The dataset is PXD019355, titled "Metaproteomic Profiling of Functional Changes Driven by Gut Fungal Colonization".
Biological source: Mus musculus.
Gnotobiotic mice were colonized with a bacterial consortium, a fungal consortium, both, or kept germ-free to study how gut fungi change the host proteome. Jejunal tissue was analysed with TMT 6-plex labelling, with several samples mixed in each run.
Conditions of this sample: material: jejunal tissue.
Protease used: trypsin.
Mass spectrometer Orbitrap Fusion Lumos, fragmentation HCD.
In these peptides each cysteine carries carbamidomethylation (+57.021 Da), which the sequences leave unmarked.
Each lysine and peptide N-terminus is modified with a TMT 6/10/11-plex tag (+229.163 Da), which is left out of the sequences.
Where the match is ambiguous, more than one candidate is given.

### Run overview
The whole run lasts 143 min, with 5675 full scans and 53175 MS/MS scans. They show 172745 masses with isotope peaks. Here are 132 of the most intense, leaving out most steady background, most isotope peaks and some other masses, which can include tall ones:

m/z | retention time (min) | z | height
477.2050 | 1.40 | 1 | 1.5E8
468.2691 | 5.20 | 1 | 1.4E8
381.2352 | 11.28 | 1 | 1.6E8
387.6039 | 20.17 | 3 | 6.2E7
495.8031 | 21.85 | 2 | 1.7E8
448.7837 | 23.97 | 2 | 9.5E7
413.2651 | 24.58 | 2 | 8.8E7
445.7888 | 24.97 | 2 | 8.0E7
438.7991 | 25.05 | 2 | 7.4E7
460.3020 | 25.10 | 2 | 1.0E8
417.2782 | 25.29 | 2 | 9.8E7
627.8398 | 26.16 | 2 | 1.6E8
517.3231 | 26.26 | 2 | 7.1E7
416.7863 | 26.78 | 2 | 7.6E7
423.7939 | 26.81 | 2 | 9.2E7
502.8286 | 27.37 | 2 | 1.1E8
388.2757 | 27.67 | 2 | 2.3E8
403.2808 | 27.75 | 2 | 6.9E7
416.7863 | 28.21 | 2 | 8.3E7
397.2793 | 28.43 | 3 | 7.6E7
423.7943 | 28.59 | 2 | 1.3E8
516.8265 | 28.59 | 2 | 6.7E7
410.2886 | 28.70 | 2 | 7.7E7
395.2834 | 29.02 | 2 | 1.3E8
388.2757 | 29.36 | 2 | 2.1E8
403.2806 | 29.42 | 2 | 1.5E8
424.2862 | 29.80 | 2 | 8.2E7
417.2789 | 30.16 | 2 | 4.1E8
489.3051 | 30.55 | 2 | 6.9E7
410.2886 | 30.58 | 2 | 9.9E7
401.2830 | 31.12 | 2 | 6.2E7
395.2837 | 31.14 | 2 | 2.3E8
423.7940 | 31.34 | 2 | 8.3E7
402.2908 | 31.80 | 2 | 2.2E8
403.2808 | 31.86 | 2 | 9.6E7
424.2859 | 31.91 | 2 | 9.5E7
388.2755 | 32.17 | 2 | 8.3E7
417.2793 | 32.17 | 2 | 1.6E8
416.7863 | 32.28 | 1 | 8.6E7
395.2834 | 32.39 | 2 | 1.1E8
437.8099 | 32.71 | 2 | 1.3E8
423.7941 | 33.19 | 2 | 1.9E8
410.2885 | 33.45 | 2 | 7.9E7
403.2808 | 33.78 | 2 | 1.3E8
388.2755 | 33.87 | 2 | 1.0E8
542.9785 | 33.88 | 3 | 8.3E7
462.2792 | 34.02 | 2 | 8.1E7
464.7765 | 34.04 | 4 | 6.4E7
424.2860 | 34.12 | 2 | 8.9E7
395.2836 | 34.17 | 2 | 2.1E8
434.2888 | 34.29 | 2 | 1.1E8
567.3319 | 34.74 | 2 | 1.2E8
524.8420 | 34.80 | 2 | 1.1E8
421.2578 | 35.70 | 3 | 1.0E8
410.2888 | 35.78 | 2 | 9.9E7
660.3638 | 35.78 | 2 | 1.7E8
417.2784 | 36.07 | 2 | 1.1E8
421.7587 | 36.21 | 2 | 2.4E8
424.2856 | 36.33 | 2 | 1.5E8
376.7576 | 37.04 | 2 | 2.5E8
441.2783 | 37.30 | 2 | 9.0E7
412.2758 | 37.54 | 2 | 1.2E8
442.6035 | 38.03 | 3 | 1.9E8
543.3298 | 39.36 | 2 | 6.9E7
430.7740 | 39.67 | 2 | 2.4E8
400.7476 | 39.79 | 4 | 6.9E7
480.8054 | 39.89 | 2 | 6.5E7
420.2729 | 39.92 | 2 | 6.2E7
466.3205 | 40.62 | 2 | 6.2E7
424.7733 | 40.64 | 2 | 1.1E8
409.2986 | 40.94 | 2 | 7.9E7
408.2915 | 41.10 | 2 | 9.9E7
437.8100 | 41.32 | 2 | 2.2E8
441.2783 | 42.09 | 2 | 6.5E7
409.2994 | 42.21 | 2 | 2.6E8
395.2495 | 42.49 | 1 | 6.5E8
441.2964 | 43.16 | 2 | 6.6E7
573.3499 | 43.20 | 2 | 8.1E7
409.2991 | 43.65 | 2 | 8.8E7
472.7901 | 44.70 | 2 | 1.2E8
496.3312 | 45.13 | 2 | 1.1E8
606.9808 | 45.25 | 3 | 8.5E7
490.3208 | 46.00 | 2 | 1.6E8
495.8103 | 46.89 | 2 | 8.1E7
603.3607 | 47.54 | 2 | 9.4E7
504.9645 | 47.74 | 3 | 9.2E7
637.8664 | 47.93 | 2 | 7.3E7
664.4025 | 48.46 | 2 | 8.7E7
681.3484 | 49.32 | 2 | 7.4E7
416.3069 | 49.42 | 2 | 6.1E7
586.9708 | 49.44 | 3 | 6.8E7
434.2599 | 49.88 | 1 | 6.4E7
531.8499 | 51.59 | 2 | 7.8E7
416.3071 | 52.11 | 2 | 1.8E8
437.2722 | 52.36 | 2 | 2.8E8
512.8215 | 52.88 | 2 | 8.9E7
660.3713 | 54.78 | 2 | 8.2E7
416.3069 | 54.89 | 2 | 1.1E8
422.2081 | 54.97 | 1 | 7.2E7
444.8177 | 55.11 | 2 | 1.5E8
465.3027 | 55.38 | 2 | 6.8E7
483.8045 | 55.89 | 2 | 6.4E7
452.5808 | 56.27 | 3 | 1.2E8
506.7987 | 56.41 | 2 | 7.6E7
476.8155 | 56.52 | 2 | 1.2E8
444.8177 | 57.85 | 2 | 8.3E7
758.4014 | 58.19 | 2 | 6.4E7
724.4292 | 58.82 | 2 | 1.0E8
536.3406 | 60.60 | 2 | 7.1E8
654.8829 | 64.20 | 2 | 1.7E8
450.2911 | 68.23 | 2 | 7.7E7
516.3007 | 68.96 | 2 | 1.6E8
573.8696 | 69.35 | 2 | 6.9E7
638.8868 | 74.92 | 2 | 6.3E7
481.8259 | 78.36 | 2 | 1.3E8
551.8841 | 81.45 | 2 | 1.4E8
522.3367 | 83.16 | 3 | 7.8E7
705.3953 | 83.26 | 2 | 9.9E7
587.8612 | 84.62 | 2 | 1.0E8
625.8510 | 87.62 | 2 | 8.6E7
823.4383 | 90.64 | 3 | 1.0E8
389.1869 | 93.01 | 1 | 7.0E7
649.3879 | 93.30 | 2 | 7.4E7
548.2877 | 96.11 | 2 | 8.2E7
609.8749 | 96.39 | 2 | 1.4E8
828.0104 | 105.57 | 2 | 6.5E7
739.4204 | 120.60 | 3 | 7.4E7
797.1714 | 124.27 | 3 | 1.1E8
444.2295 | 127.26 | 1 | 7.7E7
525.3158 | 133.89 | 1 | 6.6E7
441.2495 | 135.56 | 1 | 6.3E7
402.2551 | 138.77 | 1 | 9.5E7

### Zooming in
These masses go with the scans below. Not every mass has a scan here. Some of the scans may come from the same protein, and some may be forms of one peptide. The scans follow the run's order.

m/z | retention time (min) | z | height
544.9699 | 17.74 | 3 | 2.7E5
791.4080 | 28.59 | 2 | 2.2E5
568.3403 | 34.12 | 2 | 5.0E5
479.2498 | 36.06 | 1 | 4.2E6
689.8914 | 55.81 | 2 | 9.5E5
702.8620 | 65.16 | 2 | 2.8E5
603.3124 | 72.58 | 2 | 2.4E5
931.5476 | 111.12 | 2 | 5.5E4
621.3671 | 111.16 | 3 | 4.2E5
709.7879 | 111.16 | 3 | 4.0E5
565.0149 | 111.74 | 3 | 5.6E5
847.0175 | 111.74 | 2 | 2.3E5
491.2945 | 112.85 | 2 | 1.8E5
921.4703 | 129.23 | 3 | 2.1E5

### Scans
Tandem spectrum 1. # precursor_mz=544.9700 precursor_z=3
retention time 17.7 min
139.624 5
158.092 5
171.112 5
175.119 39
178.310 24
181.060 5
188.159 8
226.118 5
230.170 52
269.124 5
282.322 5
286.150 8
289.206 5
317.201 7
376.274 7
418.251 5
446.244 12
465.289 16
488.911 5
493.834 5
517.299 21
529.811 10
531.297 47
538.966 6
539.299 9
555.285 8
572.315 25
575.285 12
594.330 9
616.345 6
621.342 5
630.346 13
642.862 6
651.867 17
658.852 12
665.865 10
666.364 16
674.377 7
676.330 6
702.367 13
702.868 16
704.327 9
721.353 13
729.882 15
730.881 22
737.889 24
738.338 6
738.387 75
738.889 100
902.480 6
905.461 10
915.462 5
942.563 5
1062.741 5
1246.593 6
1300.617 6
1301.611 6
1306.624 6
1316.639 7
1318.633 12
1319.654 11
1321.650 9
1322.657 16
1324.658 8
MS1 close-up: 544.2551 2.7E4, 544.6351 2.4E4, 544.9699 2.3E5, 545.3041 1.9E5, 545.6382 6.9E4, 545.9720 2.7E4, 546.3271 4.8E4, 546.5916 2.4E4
Sequence: SEEEKPTAQR, almost certain
Source protein: Zinc finger ZZ-type and EF-hand domain-containing protein 1 (Zzef1, Q5SSH7)
Labelled peaks: 230.170 tag ion | 531.297 b5 2+ | 175.119 y1 | 572.315 y5 | 465.289 y6 2+ | 630.346 b7 2+ | 575.285 b3 | 658.852 y9 2+ | 446.244 b2 | 529.811 y7 2+ | 665.865 b8 2+ | 594.330 y8 2+ | 704.327 b4 | 539.299 prec-H2O 3+ iso1 | 286.150 y2-NH3 | 555.285 y5-NH3 | 317.201 b1 | 538.966 prec-H2O 3+ | 676.330 a4 | 616.345 EEK internal | 289.206 a1 | 621.342 b7-H2O 2+ | 158.092 y1-NH3 | 418.251 a2

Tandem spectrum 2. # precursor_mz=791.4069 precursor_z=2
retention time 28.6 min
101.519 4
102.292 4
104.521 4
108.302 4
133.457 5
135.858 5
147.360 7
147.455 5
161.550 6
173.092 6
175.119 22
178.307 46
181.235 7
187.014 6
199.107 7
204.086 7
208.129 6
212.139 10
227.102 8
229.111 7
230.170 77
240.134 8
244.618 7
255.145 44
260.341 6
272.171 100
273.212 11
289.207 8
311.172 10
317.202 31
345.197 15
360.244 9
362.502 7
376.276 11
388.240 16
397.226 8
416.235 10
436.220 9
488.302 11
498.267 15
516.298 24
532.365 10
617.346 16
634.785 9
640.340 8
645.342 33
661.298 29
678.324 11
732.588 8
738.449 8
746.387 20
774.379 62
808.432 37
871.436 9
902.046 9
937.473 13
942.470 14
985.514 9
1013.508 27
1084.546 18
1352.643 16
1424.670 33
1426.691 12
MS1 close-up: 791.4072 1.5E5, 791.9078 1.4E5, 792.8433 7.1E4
Sequence: SAQEEPAAAPEPR, almost certain
Source protein: Serine/arginine repetitive matrix protein 1 (Srrm1, Q52KI8)
Labelled peaks: 272.171 y2 | 230.170 tag ion | 774.379 b5 | 255.145 y2-NH3 | 808.432 y8 | 645.342 b4 | 317.202 b1 | 1013.508 b8 | 516.298 b3 | 175.119 y1 | 746.387 a5 | 1084.546 b9 | 388.240 b2 | 617.346 a4 | 498.267 y4 | 942.470 b7 | 937.473 y9 | 488.302 a3 | 311.172 PAAA internal | 985.514 a8 | 871.436 b6 | 360.244 a2 | 289.207 a1 | 240.134 PAA internal | 227.102 EP internal | 640.340 y6 | 199.107 EP-CO internal

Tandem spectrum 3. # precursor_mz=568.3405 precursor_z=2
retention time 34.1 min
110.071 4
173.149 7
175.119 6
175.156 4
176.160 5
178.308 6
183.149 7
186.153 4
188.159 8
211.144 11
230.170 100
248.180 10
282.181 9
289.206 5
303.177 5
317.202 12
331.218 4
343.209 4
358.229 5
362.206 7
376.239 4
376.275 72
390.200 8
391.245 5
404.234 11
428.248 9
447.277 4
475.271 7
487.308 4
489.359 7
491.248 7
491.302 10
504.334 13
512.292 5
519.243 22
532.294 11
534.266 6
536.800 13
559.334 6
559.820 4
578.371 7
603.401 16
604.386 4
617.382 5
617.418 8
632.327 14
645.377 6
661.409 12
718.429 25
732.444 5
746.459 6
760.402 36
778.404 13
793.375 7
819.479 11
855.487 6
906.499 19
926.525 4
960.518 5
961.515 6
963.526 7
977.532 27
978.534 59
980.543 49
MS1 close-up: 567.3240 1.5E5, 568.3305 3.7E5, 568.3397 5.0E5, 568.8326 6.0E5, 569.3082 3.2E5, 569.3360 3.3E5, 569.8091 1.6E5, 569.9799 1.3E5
Sequence: SSAGLDK, almost certain
Source protein: Inositol-3-phosphate synthase 1 (Isyna1, Q9JHU9)
Labelled peaks: 230.170 tag ion | 376.275 y1 | 760.402 b6 | 661.409 y4 | 317.202 b1 | 532.294 b4 | 404.234 b2 | 819.479 y6 | 491.302 y2 | 475.271 b3 | 645.377 b5 | 559.334 prec-H2O 2+ | 289.206 a1 | 732.444 y5 | 617.382 a5 | 447.277 a3 | 376.239 a2 | 604.386 y3

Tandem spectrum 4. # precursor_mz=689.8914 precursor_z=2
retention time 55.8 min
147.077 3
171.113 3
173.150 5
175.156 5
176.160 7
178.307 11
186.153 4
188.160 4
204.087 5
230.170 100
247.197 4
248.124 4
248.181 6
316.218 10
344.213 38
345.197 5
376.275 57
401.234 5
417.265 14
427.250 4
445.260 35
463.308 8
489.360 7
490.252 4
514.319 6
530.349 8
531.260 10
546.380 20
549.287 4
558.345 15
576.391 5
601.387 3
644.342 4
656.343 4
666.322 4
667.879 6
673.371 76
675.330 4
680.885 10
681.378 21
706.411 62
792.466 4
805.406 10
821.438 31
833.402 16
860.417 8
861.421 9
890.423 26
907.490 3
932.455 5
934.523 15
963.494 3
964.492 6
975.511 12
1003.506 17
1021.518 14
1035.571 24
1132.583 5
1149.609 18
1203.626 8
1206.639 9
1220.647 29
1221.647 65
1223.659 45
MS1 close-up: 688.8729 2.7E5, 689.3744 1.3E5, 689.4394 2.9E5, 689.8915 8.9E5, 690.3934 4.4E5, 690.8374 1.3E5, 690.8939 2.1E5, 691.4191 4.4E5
Sequence: NTLDCGLK, almost certain
Source protein: Tricarboxylate transport protein, mitochondrial (Slc25a1, Q8JZU2)
Labelled peaks: 230.170 tag ion | 673.371 b4 | 706.411 y4 | 376.275 y1 | 344.213 b1 | 445.260 b2 | 821.438 y5 | 890.423 b6 | 1035.571 y7 | 681.378 prec-NH3 2+ | 546.380 y3 | 1003.506 b7 | 833.402 b5 | 934.523 y6 | 558.345 b3 | 417.265 a2 | 975.511 a7 | 316.218 a1 | 680.885 prec-H2O 2+ | 805.406 a5 | 530.349 a3 | 489.360 y2 | 345.197 y4-NH3 2+ | 427.250 b2-H2O | 656.343 b4-NH3 | 171.113 GL internal

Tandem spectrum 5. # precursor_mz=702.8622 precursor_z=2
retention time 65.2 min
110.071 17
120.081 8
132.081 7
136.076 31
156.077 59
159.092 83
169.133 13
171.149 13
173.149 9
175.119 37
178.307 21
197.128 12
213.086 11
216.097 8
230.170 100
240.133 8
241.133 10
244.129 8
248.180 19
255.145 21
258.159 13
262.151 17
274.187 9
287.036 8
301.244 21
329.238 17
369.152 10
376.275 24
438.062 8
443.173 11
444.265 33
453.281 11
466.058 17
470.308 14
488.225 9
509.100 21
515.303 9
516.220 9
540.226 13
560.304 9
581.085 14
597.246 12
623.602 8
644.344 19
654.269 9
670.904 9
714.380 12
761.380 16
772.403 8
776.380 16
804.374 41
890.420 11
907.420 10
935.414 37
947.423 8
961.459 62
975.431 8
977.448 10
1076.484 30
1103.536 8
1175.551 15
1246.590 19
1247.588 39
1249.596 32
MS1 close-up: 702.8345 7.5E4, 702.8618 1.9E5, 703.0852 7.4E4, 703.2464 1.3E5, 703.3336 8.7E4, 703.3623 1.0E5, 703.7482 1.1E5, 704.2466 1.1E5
Sequence: VDAECMPVVR, almost certain
Source protein: Galectin-3-binding protein (Lgals3bp, Q07797)
Labelled peaks: 230.170 tag ion | 961.459 y8 | 804.374 b5 | 175.119 y1 | 935.414 b6 | 444.265 b2 | 1076.484 y9 | 301.244 a1 | 644.344 b4 | 329.238 b1 | 761.380 y6 | 776.380 a5 | 470.308 y4 | 453.281 y4-NH3 | 890.420 y7 | 907.420 a6 | 515.303 b3 | 274.187 y2

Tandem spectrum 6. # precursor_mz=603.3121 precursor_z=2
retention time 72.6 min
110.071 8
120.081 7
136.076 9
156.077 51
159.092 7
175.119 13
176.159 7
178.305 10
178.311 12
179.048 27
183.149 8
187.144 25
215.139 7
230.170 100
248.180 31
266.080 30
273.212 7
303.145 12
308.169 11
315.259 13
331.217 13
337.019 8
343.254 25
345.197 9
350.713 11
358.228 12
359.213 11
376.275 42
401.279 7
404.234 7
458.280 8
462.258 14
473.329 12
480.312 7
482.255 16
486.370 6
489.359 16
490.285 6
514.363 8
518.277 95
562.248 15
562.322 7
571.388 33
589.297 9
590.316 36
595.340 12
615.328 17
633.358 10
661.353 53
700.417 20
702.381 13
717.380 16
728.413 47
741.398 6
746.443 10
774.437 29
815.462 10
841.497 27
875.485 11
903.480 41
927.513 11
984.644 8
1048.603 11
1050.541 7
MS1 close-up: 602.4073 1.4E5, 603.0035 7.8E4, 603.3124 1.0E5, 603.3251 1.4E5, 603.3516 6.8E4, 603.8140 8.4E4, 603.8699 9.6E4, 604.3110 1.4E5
Sequence: TMQALEFH, almost certain
Source protein: Galectin-3-binding protein (Lgals3bp, Q07797)
Labelled peaks: 230.170 tag ion | 661.353 b4 | 156.077 y1 | 903.480 b6 | 590.316 b3 | 774.437 b5 | 462.258 b2 | 331.217 b1 | 303.145 y2 | 875.485 a6 | 746.443 a5 | 633.358 a4 | 110.071 H immonium | 562.322 a3 | 120.081 F immonium | 1050.541 b7

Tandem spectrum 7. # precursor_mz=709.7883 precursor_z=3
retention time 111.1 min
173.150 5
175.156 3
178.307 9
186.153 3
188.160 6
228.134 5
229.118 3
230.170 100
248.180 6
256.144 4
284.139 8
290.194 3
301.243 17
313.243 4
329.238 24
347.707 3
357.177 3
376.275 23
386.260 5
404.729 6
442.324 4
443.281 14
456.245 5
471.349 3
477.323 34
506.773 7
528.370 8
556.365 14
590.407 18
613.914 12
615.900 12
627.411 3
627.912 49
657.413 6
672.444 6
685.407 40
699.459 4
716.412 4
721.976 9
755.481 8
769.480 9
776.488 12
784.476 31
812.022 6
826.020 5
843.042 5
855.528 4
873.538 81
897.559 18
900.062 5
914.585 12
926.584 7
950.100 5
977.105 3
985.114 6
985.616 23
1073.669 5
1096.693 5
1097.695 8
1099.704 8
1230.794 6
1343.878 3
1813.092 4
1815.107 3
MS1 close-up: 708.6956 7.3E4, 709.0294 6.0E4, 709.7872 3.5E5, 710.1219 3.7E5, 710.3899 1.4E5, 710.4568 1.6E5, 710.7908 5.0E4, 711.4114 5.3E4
Sequence: VNLEVIKPWITK, almost certain
Source protein: Serine/arginine repetitive matrix protein 1 (Srrm1, Q52KI8)
Labelled peaks: 230.170 tag ion | 873.538 y5 | 627.912 b7 2+ | 685.407 b4 | 477.323 y2 | 784.476 b5 | 329.238 b1 | 376.275 y1 | 897.559 b6 | 590.407 y3 | 301.243 a1 | 443.281 b2 | 556.365 b3 | 615.900 y6 2+ | 776.488 y4 | 769.480 b9 2+ | 721.976 y8 2+ | 284.139 PW internal | 528.370 a3 | 1230.794 y6 | 657.413 a4 | 672.444 y7 2+ | 900.062 y11 2+ | 228.134 NL internal | 826.020 b10 2+ | 843.042 y10 2+ | 456.245 NLEV internal | 855.528 y5-H2O | 256.144 PW-CO internal | 699.459 EVIK internal | 471.349 IK internal | 357.177 NLE internal | 1343.878 y7 | 229.118 EV internal

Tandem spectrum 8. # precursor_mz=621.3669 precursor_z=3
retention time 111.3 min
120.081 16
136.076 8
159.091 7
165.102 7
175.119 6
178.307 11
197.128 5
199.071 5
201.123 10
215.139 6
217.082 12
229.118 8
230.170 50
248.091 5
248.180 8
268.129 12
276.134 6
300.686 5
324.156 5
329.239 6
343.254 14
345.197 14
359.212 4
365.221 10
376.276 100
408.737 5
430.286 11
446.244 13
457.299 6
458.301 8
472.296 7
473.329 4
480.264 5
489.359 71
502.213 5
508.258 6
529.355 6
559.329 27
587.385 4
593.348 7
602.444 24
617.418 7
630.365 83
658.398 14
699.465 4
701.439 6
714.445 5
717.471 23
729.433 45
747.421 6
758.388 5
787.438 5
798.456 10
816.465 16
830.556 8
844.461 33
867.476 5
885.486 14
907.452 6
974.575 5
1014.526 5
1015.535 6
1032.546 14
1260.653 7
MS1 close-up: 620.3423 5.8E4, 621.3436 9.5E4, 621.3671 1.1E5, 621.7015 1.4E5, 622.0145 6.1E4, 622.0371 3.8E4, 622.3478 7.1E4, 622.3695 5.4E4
Sequence: SELAVSSELDLLK, almost certain
Source protein: Galectin-3-binding protein (Lgals3bp, Q07797)
Labelled peaks: 376.276 y1 | 630.365 b4 | 489.359 y2 | 230.170 tag ion | 729.433 b5 | 559.329 b3 | 602.444 y3 | 717.471 y4 | 816.465 b6 | 885.486 b7-H2O | 1032.546 b8 | 446.244 b2 | 217.082 SE internal | 201.123 LD-CO internal | 798.456 b6-H2O | 229.118 LD internal | 830.556 y5 | 1260.653 b10 | 1015.535 b8-H2O iso1 | 701.439 a5 | 1014.526 b8-H2O | 199.071 SE-H2O internal | 699.465 y4-H2O

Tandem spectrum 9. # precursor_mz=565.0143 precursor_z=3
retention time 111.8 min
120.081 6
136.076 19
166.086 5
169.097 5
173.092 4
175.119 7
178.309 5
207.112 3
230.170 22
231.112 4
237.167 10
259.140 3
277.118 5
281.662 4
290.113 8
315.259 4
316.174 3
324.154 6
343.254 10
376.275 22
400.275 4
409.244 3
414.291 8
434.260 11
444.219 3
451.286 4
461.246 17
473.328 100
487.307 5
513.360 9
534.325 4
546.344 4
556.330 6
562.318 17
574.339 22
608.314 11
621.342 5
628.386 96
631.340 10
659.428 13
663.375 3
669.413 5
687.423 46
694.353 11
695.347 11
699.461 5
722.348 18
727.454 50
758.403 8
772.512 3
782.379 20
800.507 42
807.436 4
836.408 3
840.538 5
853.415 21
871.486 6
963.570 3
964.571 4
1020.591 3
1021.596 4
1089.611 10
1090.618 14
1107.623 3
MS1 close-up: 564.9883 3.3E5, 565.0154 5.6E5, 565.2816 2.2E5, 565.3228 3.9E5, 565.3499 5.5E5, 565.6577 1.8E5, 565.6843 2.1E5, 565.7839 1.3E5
Sequence: GLSSLLYGSIPK, almost certain
Source protein: Tricarboxylate transport protein, mitochondrial (Slc25a1, Q8JZU2)
Labelled peaks: 473.328 y2 | 687.423 b5 | 800.507 b6 | 574.339 b4 | 376.275 y1 | 230.170 tag ion | 136.076 Y immonium | 659.428 a5 | 237.167 y2 2+ | 1089.611 b9-H2O | 556.330 b4-H2O | 487.307 b3 | 669.413 b5-H2O | 400.275 b2 | 1021.596 b8 iso1 | 546.344 a4 | 964.571 b7 iso1 | 1020.591 b8 | 772.512 a6 | 963.570 b7 | 1107.623 b9
Looks chimeric with: LAVDVIASSFGQTR [z=3] - 175.119 y1 | 414.291 b2 | 461.246 y4 | 513.360 b3 | 608.314 y5 | 628.386 b4 | 695.347 y6 | 727.454 b5 | 782.379 y7 | 840.538 b6 | 853.415 y8

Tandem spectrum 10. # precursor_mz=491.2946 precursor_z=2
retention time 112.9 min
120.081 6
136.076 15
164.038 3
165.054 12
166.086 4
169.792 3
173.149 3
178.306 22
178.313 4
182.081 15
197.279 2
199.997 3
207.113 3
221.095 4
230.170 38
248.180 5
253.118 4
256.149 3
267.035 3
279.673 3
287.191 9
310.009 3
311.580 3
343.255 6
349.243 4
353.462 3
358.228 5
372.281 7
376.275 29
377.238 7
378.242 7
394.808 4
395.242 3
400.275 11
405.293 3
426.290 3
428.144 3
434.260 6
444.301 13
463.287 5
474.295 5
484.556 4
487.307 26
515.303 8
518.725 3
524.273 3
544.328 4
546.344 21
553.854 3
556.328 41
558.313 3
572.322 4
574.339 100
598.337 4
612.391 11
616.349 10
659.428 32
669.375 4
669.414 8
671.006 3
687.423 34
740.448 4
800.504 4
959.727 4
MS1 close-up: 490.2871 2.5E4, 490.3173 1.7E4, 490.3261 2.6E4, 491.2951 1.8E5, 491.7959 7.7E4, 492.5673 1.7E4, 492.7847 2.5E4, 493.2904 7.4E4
Compared with scan 9, this peptide measures about 711.45 Da lighter. The peaks in common include that scan's b2, b3, b4, b5 and b6.
Sequence: GLSSLLY, highly likely
Source protein: Tricarboxylate transport protein, mitochondrial (Slc25a1, Q8JZU2) (or a close relative)
Labelled peaks: 574.339 b4 | 556.328 b4-H2O | 230.170 tag ion | 687.423 b5 | 659.428 a5 | 487.307 b3 | 546.344 a4 | 182.081 y1 | 136.076 Y immonium | 400.275 b2 | 287.191 b1 | 669.414 b5-H2O | 372.281 a2 | 800.504 b6

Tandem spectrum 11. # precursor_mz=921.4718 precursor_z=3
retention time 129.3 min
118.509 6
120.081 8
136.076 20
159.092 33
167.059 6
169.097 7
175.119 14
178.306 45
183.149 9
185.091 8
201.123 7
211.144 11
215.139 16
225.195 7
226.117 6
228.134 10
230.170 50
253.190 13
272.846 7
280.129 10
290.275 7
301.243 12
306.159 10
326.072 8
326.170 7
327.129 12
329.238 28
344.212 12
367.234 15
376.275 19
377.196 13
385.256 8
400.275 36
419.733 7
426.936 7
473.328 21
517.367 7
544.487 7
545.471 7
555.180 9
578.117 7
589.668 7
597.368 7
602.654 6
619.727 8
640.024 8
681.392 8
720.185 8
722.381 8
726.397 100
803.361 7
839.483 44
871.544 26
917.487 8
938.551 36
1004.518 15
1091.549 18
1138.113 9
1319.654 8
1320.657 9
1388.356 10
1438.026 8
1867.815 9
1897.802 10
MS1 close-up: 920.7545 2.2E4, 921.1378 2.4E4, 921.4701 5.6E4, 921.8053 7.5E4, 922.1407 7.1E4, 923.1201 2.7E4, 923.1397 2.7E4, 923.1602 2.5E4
Sequence: VAPNDLVFDGWDISSLNLAEAMR, almost certain
Source protein: Inositol-3-phosphate synthase 1 (Isyna1, Q9JHU9)
Labelled peaks: 726.397 b5 | 230.170 tag ion | 839.483 b6 | 938.551 b7 | 400.275 b2 | 159.092 W immonium | 329.238 b1 | 1091.549 y10 | 1004.518 y9 | 175.119 y1 | 377.196 y3 | 327.129 PND internal | 301.243 a1 | 306.159 y2 | 228.134 LN internal | 1320.657 y12 iso1 | 1319.654 y12 | 917.487 y8 | 120.081 F immonium | 201.123 IS internal | 169.097 AP internal

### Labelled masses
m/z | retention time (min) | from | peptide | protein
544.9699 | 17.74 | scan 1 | SEEEKPTAQR | Zzef1
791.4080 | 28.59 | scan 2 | SAQEEPAAAPEPR | Srrm1
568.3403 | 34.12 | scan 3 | SSAGLDK | Isyna1
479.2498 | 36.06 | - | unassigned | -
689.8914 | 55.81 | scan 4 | NTLDCGLK | Slc25a1
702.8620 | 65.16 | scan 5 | VDAECMPVVR | Lgals3bp
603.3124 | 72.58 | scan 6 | TMQALEFH | Lgals3bp
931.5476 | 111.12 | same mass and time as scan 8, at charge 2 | SELAVSSELDLLK | Lgals3bp
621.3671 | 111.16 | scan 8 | SELAVSSELDLLK | Lgals3bp
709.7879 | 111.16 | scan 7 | VNLEVIKPWITK | Srrm1
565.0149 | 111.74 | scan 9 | GLSSLLYGSIPK | Slc25a1
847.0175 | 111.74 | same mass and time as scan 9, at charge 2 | GLSSLLYGSIPK | Slc25a1
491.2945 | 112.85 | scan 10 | GLSSLLY | Slc25a1 (or a close relative)
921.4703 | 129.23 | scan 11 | VAPNDLVFDGWDISSLNLAEAMR | Isyna1

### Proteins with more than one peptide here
- Scans 2 and 7: 2 peptides of Serine/arginine repetitive matrix protein 1 (Srrm1, Q52KI8). These scans cover residues 43-54 and 898-910 of its 946 residues.
- Scans 3 and 11: 2 peptides of Inositol-3-phosphate synthase 1 (Isyna1, Q9JHU9). These scans cover residues 130-152 and 216-222 of its 557 residues.
- Scans 4, 9 and 10: 3 peptides of Tricarboxylate transport protein, mitochondrial (Slc25a1, Q8JZU2). These scans cover residues 86-97 and 258-265 of its 311 residues. 1 of the peptides could also come from a close relative.
- Scans 5, 6 and 8: 3 peptides of Galectin-3-binding protein (Lgals3bp, Q07797). These scans cover residues 197-206, 311-323 and 377-384 of its 577 residues.